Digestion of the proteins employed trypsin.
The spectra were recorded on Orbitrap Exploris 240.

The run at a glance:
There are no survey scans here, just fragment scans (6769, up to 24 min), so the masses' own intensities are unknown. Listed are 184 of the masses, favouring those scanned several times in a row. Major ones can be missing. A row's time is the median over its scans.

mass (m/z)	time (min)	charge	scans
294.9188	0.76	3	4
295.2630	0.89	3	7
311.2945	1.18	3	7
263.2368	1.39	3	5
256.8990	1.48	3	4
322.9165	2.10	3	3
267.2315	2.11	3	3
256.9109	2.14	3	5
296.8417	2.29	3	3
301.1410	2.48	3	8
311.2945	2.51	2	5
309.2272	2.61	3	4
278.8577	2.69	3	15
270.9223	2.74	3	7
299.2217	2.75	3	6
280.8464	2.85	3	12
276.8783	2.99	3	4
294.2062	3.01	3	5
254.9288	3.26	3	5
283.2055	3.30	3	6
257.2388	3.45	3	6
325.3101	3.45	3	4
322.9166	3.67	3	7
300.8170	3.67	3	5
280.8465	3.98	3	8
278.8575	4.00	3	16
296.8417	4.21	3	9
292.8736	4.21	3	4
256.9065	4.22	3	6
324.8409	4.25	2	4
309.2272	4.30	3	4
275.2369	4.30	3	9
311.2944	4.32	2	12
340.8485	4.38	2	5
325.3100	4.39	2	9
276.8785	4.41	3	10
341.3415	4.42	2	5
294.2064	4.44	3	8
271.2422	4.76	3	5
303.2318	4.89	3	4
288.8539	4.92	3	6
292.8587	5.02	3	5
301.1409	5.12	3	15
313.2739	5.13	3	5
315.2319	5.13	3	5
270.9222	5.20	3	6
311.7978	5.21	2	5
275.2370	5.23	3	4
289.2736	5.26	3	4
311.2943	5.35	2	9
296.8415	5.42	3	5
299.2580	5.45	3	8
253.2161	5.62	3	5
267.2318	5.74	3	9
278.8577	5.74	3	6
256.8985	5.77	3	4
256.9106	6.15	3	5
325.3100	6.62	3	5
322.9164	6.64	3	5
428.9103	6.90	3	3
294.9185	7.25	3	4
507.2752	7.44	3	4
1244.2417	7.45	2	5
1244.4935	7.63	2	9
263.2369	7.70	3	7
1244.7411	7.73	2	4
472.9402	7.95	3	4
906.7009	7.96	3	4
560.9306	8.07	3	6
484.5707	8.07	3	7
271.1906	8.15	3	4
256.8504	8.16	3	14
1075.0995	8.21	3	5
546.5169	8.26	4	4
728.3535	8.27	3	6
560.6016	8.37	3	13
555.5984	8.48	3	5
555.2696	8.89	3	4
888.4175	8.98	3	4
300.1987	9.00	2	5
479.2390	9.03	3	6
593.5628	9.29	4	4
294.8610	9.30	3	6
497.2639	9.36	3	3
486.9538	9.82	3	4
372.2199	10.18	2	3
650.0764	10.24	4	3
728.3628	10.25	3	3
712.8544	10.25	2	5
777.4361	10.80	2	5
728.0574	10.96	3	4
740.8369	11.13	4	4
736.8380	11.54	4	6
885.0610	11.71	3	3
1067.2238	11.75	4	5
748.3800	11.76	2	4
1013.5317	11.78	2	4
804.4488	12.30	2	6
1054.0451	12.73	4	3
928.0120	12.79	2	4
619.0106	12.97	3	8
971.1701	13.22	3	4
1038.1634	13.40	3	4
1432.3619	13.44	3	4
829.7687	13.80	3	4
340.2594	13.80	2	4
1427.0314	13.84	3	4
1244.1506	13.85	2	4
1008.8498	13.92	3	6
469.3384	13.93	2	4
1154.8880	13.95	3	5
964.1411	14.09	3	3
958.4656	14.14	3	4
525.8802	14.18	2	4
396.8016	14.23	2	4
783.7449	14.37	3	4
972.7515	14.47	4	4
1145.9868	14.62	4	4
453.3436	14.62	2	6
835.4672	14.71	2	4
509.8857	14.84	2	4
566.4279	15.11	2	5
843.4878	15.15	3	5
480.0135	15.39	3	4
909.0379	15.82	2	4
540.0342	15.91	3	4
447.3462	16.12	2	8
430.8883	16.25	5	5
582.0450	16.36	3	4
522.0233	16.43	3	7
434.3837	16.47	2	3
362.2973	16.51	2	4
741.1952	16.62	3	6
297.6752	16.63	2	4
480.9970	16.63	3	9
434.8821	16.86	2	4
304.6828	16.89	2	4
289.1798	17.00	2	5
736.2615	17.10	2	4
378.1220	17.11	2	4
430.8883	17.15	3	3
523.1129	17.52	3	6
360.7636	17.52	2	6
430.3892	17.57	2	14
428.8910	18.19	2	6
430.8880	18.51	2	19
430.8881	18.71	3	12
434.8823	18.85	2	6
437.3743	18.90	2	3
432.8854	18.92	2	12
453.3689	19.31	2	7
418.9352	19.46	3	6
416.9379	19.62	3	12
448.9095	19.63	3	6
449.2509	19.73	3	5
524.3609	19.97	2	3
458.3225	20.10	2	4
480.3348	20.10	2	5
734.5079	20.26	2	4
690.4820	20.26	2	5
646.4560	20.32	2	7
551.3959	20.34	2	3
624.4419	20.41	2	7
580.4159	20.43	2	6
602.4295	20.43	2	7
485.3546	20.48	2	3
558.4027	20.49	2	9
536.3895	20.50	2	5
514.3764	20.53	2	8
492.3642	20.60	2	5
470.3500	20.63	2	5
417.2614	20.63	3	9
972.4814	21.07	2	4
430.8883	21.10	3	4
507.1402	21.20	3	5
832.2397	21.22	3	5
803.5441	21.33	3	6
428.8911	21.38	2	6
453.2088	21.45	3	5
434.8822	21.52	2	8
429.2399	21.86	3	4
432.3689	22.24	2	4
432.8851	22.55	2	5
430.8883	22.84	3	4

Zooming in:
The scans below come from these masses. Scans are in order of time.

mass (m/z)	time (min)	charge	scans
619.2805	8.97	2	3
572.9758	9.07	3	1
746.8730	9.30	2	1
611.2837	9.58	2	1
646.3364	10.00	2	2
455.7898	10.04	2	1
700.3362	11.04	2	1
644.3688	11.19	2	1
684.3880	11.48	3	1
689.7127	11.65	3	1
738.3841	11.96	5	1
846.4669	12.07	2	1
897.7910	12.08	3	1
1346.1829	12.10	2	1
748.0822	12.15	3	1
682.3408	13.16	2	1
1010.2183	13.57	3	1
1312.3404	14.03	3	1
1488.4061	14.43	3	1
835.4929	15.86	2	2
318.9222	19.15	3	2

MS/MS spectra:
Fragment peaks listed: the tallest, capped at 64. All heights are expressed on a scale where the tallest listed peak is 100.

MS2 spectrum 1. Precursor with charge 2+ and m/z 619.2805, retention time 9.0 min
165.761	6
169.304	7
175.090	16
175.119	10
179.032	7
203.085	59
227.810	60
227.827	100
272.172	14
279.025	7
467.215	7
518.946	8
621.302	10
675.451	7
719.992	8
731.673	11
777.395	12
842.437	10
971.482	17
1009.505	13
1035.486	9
ID: AMEEGVM[Oxidation]AVER
Match confidence: highly likely, 90%
Other candidates: none
Peak labels:
  203.085 b2
  971.482 y9-CH4SO
  175.090 a2
  777.395 y7
  842.437 y8-CH4SO
  175.119 y1
  621.302 y5
  1035.486 y9

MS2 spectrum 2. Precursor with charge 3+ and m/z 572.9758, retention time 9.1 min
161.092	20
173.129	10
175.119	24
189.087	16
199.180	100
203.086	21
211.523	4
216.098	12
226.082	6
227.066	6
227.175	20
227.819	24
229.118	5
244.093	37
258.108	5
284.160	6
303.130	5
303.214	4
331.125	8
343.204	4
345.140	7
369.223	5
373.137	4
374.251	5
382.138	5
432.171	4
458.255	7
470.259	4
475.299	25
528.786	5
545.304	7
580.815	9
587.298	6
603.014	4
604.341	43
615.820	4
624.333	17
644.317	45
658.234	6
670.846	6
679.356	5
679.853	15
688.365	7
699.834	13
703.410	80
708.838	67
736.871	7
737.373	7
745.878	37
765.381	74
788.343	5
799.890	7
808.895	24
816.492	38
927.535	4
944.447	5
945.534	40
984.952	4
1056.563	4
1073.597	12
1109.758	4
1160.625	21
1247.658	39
ID: LIDQSSQEIVETAKR
Match confidence: almost certain, 99%
Other candidates: none
Peak labels:
  199.180 a2
  703.410 y6
  604.341 y5
  945.534 y8
  1247.658 y11
  816.492 y7
  244.093 int. DQ
  745.878 y13²⁺
  475.299 y4
  175.119 y1
  1160.625 y10
  227.175 b2
  624.333 y11²⁺
  679.853 y12-NH3²⁺
  1073.597 y9
  216.098 int. QS
  580.815 y10²⁺
  331.125 int. DQS
  737.373 y13-H2O²⁺+i
  688.365 y12²⁺
  736.871 y13-H2O²⁺
  345.140 int. SQE
  229.118 int. ID
  303.130 int. QSS
  258.108 int. QE
  679.356 y12-H2O²⁺
  374.251 y3
  528.786 y9-NH3²⁺
  343.204 y6-H2O²⁺
  615.820 y11-NH3²⁺
  470.259 b4
  432.171 int. SSQE
  303.214 y2
  1056.563 y9-NH3

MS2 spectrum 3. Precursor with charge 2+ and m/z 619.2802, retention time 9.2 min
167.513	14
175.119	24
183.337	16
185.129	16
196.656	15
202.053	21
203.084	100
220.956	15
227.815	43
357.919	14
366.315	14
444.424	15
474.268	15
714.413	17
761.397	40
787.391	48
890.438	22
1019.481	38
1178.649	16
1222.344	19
ID: AM[Oxidation]EEGVMAVER
Match confidence: almost certain, 99%
Other candidates: none
Peak labels:
  761.397 y7
  1019.481 y9
  175.119 y1
  890.438 y8
  474.268 y4

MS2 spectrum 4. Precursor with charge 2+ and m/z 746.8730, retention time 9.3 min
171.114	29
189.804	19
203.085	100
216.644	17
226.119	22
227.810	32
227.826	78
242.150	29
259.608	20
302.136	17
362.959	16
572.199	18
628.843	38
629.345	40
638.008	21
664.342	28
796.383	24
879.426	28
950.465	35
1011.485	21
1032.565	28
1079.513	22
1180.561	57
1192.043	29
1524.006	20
ID: AVAATEANTAAFEAR
Match confidence: almost certain, 99%
Other candidates: none
Peak labels:
  1180.561 y11
  950.465 y9
  242.150 b3
  171.114 b2
  879.426 y8
  664.342 y6
  1079.513 y10
  302.136 int. ATE

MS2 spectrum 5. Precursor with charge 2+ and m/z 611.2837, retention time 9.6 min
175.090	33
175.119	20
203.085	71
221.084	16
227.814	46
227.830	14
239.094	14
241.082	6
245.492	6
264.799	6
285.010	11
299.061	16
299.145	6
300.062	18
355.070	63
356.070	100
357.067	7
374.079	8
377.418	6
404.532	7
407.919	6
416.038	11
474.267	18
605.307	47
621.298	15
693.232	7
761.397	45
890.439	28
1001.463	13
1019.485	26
Relative to scan 3, the neutral mass is about 15.99 Da lighter. The peaks in common include that scan's y1, y4, y7, y8 and y9.
ID: AMEEGVMAVER
Match confidence: almost certain, 99%
Other candidates: none
Peak labels:
  203.085 b2
  605.307 y5
  761.397 y7
  175.090 a2
  890.439 y8
  1019.485 y9
  175.119 y1
  474.267 y4
  1001.463 y9-H2O

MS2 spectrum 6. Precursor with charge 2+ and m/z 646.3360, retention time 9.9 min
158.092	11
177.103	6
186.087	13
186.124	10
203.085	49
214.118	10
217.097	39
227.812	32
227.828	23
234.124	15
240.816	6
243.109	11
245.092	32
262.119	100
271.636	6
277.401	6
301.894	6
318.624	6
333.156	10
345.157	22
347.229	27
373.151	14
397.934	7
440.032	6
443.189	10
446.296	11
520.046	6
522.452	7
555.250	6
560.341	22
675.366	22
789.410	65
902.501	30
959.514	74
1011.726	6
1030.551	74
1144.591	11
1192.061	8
ID: FNAGLNDNVSIK
Match confidence: almost certain, 99%
Other candidates: none
Peak labels:
  262.119 b2
  959.514 y9
  1030.551 y10
  789.410 y7
  245.092 b2-NH3
  902.501 y8
  347.229 y3
  675.366 y6
  560.341 y5
  234.124 a2
  373.151 b4-NH3
  186.087 int. NA
  1144.591 y11
  446.296 y4
  158.092 int. NA-CO
  243.109 int. NAG
  186.124 int. NV-CO
  443.189 int. NDNV
  214.118 int. NV
  333.156 b3

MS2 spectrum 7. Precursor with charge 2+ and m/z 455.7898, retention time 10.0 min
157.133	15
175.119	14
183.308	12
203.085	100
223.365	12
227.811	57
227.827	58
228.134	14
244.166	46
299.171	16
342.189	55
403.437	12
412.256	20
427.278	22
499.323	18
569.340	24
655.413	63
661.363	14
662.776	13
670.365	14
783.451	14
ID: AALGVAALPK
Match confidence: highly likely, 90%
Other candidates: none
Peak labels:
  655.413 y7
  244.166 y2
  412.256 b5
  499.323 y5
  299.171 int. GVAA
  228.134 int. GVA

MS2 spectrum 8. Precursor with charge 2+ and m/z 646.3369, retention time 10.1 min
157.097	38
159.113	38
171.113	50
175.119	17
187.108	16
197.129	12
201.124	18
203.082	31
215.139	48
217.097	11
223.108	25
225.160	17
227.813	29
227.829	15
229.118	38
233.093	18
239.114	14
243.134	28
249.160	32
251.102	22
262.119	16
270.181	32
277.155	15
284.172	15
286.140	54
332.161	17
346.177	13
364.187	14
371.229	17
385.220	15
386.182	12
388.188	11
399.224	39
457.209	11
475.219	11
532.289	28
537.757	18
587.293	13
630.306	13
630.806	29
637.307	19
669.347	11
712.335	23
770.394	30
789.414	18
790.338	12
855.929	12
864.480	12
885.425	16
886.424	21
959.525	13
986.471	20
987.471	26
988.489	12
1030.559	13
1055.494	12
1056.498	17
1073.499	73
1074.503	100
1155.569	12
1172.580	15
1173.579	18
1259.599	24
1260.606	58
Same precursor as scan 6 and at about the same time. The peaks in common include scan 6's b2, y7, y9 and y10.
ID: FNAGLNDNVSIK
Match confidence: highly likely, 90%
Other candidates: none
Peak labels:
  789.414 y7
  262.119 b2
  959.525 y9
  1030.559 y10
Probably co-isolated: LGVEIYSVSTDTHFTHK/3 at m/z 645.33, with b2 171.113, b3 270.181, y2 284.172, y3 385.220, b4 399.224, y4 532.289, y5 669.347, y6 770.394, y7 885.425, y8 986.471, y9 1073.499, y11 1259.599

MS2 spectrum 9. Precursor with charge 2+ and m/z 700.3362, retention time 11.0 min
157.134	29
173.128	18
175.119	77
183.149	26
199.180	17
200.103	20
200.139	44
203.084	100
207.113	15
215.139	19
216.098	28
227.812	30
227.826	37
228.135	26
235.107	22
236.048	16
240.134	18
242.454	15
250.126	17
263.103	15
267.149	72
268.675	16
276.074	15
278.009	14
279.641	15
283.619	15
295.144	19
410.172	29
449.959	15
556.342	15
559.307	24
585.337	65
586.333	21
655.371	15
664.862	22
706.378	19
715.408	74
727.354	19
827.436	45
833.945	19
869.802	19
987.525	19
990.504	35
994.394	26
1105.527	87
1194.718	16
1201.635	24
ID: FFDYQNPEALR
Match confidence: almost certain, 99%
Other candidates: none
Peak labels:
  1105.527 y9
  175.119 y1
  267.149 a2
  585.337 y5
  827.436 y7
  990.504 y8
  410.172 b3
  295.144 b2

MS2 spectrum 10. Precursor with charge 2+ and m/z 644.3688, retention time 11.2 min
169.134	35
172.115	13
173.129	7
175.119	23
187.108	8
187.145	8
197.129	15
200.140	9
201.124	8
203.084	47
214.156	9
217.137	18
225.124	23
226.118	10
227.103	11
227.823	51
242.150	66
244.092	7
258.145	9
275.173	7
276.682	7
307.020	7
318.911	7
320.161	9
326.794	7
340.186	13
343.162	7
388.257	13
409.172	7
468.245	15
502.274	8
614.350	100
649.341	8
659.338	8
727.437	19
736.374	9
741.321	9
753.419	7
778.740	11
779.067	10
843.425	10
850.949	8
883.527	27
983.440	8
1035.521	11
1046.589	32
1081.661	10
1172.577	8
ID: LQYGVIPELQK
Match confidence: almost certain, 99%
Other candidates: none
Peak labels:
  614.350 y5
  242.150 b2
  1046.589 y9
  883.527 y8
  225.124 b2-NH3
  727.437 y6
  468.245 int. PELQ
  388.257 y3
  340.186 int. IPE
  227.103 int. PE
  258.145 y2-NH3
  320.161 int. YGV
  214.156 a2
  275.173 y2

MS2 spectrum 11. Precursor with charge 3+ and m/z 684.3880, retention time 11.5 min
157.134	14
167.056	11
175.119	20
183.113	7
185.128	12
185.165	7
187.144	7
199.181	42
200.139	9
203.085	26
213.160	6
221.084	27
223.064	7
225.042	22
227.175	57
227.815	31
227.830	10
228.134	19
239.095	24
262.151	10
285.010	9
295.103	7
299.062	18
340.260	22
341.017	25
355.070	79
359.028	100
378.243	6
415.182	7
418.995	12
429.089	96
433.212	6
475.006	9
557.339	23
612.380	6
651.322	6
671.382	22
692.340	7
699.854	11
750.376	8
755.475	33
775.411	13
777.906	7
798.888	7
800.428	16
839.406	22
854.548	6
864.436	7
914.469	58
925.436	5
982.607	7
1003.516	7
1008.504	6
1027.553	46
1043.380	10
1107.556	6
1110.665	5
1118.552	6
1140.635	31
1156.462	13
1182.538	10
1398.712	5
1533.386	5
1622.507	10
ID: LSQEELLQQQVPEILKR
Match confidence: highly likely, 90%
Other candidates: none
Peak labels:
  755.475 y6
  175.119 y1
  200.139 y3-NH3²⁺
  982.607 y8
  183.113 b2-H2O
  378.243 y6²⁺
  854.548 y7
  1110.665 y9

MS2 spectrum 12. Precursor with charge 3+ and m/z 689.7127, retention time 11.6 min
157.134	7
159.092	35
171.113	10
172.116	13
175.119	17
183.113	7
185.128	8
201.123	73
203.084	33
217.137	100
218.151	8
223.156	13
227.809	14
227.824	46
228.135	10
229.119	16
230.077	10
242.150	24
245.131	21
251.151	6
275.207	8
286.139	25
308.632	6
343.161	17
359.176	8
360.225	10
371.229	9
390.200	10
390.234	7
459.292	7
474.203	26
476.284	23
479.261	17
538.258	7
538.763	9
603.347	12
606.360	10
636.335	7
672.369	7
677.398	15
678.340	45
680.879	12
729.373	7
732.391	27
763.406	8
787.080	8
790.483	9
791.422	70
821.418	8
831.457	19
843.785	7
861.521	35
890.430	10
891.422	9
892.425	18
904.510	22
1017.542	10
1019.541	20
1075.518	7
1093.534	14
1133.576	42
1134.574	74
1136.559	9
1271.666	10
ID: HIVEPTSGNTGIALAFVAAAK
Match confidence: almost certain, 99%
Other candidates: none
Peak labels:
  201.123 y2-NH3
  861.521 y9
  286.139 int. PTS
  242.150 int. GIA
  343.161 int. PTSG
  479.261 b4
  677.398 y7
  1093.534 b11
  223.156 a2
  360.225 y4
  606.360 y6
  538.763 b11-H2O²⁺+i
  790.483 y8
  218.151 y2
  821.418 b8
  459.292 y5
  538.258 b11-H2O²⁺
  1075.518 b11-H2O
  251.151 b2

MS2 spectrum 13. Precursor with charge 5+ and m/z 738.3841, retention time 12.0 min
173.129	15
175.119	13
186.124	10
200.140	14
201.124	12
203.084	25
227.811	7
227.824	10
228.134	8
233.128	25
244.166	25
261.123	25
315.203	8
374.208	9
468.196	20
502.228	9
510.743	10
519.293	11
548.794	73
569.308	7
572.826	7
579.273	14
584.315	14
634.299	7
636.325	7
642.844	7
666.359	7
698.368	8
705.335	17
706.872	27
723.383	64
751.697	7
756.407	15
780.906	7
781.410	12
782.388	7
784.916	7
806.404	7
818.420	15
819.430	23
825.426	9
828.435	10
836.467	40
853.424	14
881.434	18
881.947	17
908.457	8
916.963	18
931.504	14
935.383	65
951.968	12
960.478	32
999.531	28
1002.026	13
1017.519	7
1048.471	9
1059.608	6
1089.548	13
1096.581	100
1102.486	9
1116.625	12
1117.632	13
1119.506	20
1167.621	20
ID: ATAKPASDTKAIEQVGSISANSDETVGKLIAQAMER
Match confidence: highly likely, 90%
Other candidates: none
Peak labels:
  960.478 y18²⁺
  706.872 b14²⁺
  819.430 b17-H2O²⁺
  916.963 y17²⁺
  705.335 y6
  756.407 b15²⁺
  818.420 y7
  931.504 y8
  175.119 y1
  1117.632 y10+i
  1116.625 y10
  781.410 y14²⁺+i
  951.968 y18-NH3²⁺
  828.435 b17²⁺
  908.457 y17-NH3²⁺
  642.844 b13²⁺
  780.906 y14²⁺
  784.916 b16²⁺
  634.299 y5
  1059.608 y9

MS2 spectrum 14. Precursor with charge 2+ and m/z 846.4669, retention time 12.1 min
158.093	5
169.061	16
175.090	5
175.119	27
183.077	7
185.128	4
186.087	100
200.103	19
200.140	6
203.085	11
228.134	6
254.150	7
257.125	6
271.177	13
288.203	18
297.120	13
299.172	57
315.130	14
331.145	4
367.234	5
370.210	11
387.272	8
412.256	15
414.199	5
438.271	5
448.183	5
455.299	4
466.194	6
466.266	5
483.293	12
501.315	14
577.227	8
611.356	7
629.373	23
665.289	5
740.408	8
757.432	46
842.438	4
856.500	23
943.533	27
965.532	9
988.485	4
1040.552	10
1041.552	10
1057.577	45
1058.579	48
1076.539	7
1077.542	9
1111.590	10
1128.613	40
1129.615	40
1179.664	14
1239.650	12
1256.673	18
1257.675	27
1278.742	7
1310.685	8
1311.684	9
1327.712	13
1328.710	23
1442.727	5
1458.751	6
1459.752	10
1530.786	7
ID: EGQVVTLTTGEFAVLK
Match confidence: highly likely, 90%
Other candidates: none
Peak labels:
  169.061 b2-H2O
  315.130 b3
  1179.664 y11
  297.120 b3-H2O
  965.532 y9
  1278.742 y12
  414.199 b4
Probably co-isolated: ANILAQSGSYAMAQANSVQQNVLR/3 at m/z 845.43, with y1 175.119, b2 186.087, y2 288.203, b3 299.172, y3 387.272, b4 412.256, b5 483.293, y4 501.315, b6 611.356, y5 629.373, y6 757.432, b9 842.438, y7 856.500, y8 943.533, y9 1057.577, b11 1076.539, y10 1128.613, y11 1256.673, y12 1327.712, y13 1458.751

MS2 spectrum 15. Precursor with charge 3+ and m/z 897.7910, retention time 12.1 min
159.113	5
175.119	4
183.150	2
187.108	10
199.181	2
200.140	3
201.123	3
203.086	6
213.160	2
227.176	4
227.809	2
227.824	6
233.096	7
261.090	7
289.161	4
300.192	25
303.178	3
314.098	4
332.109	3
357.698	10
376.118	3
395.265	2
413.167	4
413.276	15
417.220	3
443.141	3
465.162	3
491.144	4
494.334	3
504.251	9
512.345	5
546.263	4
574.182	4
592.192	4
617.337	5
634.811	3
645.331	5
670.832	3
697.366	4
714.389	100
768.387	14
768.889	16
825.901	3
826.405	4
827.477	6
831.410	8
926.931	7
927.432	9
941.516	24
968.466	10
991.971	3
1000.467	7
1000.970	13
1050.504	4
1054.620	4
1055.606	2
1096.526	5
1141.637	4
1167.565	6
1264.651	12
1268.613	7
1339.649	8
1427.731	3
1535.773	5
ID: SVILVTGYTDNTGNDSINIPLSQNR
Match confidence: almost certain, 99%
Other candidates: none
Peak labels:
  714.389 y6
  300.192 b3
  941.516 y8
  413.276 b4
  1264.651 b12
  187.108 b2
  357.698 y6²⁺
  504.251 y4
  827.477 y7
  617.337 y5
  512.345 b5
  159.113 a2
  289.161 y2
  175.119 y1
  1141.637 y10
  697.366 y6-NH3
  227.176 int. IL
  1427.731 y13
  201.123 int. VT
  494.334 b5-H2O
  417.220 y3
  199.181 int. IL-CO
  213.160 int. VI
  395.265 b4-H2O
Probably co-isolated: MEDDTVFSDDPVATAQHWVNEGAR/3 at m/z 897.40, with b2 261.090, y3 303.178, b3 376.118, b4 491.144, y5 546.263, b5 592.192, y6 645.331, y7 831.410, y8 968.466, y9 1096.526, y10 1167.565, y11 1268.613, y12 1339.649, y14 1535.773

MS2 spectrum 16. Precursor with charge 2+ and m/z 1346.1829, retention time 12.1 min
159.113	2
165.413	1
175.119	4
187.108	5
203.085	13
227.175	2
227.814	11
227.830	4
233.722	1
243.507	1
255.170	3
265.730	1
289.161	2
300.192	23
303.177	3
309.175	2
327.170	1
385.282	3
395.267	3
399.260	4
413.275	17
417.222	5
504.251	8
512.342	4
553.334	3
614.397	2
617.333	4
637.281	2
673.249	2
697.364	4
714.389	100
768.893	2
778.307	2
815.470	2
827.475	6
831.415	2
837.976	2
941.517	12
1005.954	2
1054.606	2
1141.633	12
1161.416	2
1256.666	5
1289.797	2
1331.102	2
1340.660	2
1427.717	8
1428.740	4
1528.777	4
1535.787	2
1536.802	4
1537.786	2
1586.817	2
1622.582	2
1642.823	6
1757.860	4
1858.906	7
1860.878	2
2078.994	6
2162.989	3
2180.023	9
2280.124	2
Same neutral mass as scan 15, at another charge and at about the same time. Recurring here: scan 15's y3, y4, y5, y6, y7, y8, y10 and y13.
ID: SVILVTGYTDNTGNDSINIPLSQNR
Match confidence: almost certain, 99%
Other candidates: none
Peak labels:
  714.389 y6
  300.192 b3
  413.275 b4
  1141.633 y10
  941.517 y8
  2180.023 y20
  504.251 y4
  1427.717 y13
  1858.906 y17
  827.475 y7
  1642.823 y15
  2078.994 y19
  1256.666 y11
  187.108 b2
  417.222 y3
  1757.860 y16
  617.333 y5
  175.119 y1
  512.342 b5
  1528.777 y14
  697.364 y6-NH3
  2162.989 y20-NH3
  395.267 b4-H2O
  385.282 a4
  1054.606 y9
  227.175 int. IL
  159.113 a2
  815.470 b8-H2O
  289.161 y2

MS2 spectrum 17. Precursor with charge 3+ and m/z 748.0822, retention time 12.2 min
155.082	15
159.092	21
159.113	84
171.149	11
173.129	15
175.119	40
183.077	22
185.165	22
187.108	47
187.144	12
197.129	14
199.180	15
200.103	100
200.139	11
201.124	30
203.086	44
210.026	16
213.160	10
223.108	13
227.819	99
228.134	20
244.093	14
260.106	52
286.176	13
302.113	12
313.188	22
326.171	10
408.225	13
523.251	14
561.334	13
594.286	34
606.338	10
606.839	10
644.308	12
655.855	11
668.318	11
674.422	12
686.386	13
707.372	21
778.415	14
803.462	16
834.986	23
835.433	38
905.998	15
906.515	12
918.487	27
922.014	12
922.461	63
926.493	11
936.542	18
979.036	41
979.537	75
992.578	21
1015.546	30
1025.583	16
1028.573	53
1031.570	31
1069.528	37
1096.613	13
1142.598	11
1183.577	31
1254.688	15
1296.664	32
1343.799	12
ID: SVVFLRPHFQLDELSVSLR
Match confidence: almost certain, 99%
Other candidates: none
Peak labels:
  159.113 a2
  979.537 y16²⁺+i
  1028.573 y17²⁺
  187.108 b2
  979.036 y16²⁺
  175.119 y1
  1031.570 y9
  918.487 y8
  936.542 b8
  803.462 y7
  561.334 y5
  286.176 b3
  674.422 y6
  1142.598 y10-NH3
  606.839 b10²⁺+i
  606.338 b10²⁺
Probably co-isolated: AQLNFSGAIADNFK/2 at m/z 748.38, with b2 200.103, b3 313.188, y3 408.225, y4 523.251, y5 594.286, y6 707.372, y7 778.415, y8 835.433, y9 922.461, y10 1069.528, y11 1183.577, y12 1296.664

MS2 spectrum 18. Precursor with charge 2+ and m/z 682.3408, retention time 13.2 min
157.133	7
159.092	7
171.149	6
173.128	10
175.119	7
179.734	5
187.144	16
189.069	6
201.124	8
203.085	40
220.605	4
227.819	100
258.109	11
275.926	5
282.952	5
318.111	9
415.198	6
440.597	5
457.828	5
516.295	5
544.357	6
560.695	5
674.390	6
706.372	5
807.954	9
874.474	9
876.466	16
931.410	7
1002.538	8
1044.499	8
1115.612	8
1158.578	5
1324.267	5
ID: MGEAVAMLDWIK
Match confidence: highly likely, 90%
Other candidates: none
Peak labels:
  876.466 y7
  318.111 b3
  159.092 imm W
  674.390 y5
  189.069 b2
  1158.578 y10-NH3

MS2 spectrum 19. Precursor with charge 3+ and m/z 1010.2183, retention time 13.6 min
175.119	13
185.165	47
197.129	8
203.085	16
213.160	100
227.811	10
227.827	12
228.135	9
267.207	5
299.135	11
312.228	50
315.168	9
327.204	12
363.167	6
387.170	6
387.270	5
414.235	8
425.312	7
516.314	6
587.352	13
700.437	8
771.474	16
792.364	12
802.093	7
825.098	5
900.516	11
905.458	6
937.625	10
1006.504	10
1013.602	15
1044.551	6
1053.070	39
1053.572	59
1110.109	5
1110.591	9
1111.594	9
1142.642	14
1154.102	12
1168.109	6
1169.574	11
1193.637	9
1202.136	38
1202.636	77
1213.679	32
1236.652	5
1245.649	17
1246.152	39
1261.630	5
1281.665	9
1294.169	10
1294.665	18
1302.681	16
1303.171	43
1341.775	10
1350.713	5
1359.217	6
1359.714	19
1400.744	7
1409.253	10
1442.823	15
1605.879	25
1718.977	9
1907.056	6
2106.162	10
ID: LVVLNSPSNPTGMIYTKAELEALAEVLR
Match confidence: almost certain, 99%
Other candidates: none
Peak labels:
  213.160 b2
  1202.636 y22²⁺+i
  1053.572 y19²⁺+i
  312.228 b3
  185.165 a2
  1053.070 y19²⁺
  1246.152 y23²⁺+i
  1202.136 y22²⁺
  1213.679 y11
  1605.879 y14
  1359.714 y25²⁺+i
  1294.665 y24-NH3²⁺+i
  1245.649 y23²⁺
  771.474 y7
  1302.681 y24²⁺
  1013.602 y9
  1442.823 y13
  1142.642 y10
  587.352 y5
  175.119 y1
  327.204 int. VLN
  299.135 int. NSP
  900.516 y8
  1294.169 y24-NH3²⁺
  1341.775 y12
  315.168 int. LNS
  228.135 int. LN
  1718.977 y15
  700.437 y6
  414.235 int. VLNS
  425.312 b4
  1359.217 y25²⁺
  516.314 y4
  1044.551 y19-NH3²⁺
  387.170 int. PTGM
  1236.652 y23-H2O²⁺
  1350.713 y25-NH3²⁺
  387.270 y3

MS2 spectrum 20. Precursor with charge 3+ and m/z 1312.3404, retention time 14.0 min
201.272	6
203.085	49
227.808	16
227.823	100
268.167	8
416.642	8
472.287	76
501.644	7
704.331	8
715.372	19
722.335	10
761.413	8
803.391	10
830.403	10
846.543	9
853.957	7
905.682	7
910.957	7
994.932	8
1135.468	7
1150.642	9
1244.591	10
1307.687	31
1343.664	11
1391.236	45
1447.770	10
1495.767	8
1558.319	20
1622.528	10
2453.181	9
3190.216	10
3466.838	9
ID: VTTYGAEVGYLPAPGLLLALGVTGYDVKNGDDGADPTVR
Match confidence: about even, 60%
Other candidates: none
Peak labels:
  472.287 y4
  1391.236 y28²⁺
  715.372 y7
  1343.664 y13
  803.391 b8-H2O
  1447.770 y29²⁺
  722.335 b7
  1244.591 y12
  830.403 y8
  268.167 int. PGL
  704.331 b7-H2O
  1495.767 b30²⁺

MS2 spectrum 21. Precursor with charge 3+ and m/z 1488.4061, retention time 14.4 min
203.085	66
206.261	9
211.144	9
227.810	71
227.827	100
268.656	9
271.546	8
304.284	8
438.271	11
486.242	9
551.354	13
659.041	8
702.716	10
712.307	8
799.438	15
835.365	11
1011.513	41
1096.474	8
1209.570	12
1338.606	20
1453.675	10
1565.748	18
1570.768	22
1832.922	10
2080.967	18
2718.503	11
ID: RFNNSSEFNIENIQGDTLPLVQIVYGSGNMLPDAYLAYAK as its M+1 isotope
Match confidence: less likely, 35%
Other candidates: RFNNSSEFNIENIQ[Deamidated]GDTLPLVQIVYGSGNMLPDAYLAYAK (less likely, 20%)
The 1 Da shift has two readings: isotope or deamidation.
Peak labels, assuming the first:
  1011.513 y9
  1570.768 y15
  1338.606 b11
  1565.748 b13
  799.438 y7
  551.354 int. PLVQI
  1209.570 b10
  438.271 int. PLVQ
  835.365 b7
  1832.922 y17
  1096.474 b9

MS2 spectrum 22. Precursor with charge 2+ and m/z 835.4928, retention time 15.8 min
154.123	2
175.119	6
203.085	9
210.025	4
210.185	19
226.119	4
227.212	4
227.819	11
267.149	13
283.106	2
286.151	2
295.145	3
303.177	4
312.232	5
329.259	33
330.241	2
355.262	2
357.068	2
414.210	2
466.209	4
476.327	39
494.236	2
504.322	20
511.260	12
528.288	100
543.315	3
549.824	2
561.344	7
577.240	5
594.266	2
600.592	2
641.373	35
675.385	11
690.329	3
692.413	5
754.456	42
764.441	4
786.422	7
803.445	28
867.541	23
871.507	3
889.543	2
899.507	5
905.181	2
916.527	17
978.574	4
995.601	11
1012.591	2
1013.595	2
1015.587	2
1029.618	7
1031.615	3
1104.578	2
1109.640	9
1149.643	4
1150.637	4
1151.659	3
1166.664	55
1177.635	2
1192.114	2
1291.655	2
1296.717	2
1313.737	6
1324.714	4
ID: MLENGKIILNIKQR
Match confidence: about even, 45%
Other candidates: none
Peak labels:
  754.456 y6-NH3
  641.373 y5-NH3
  867.541 y7-NH3
  786.422 b7
  175.119 y1
  899.507 b8
  303.177 y2
  871.507 a8
  1013.595 b9+i
  286.151 y2-NH3
  1012.591 b9

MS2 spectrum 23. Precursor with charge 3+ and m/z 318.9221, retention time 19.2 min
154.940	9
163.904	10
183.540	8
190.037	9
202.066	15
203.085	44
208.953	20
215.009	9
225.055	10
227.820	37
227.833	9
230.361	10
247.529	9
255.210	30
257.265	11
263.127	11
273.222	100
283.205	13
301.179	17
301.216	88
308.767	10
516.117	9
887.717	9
ID: no reliable match

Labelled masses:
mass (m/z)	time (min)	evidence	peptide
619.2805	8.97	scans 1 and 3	AM[Oxidation]EEGVMAVER
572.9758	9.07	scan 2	LIDQSSQEIVETAKR
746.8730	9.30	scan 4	AVAATEANTAAFEAR
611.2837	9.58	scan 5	AMEEGVMAVER
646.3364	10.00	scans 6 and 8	FNAGLNDNVSIK
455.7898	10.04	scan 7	AALGVAALPK
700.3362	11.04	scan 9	FFDYQNPEALR
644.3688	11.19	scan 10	LQYGVIPELQK
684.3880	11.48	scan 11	LSQEELLQQQVPEILKR
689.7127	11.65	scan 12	HIVEPTSGNTGIALAFVAAAK
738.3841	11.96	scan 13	ATAKPASDTKAIEQVGSISANSDETVGKLIAQAMER
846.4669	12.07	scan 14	EGQVVTLTTGEFAVLK
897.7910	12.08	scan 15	SVILVTGYTDNTGNDSINIPLSQNR
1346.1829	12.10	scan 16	SVILVTGYTDNTGNDSINIPLSQNR
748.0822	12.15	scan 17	SVVFLRPHFQLDELSVSLR
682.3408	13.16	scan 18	MGEAVAMLDWIK
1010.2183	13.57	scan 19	LVVLNSPSNPTGMIYTKAELEALAEVLR
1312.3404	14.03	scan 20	VTTYGAEVGYLPAPGLLLALGVTGYDVKNGDDGADPTVR (uncertain)
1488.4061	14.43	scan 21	RFNNSSEFNIENIQGDTLPLVQIVYGSGNMLPDAYLAYAK as its M+1 isotope (only a guess)
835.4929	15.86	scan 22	MLENGKIILNIKQR (only a guess)
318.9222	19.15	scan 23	unknown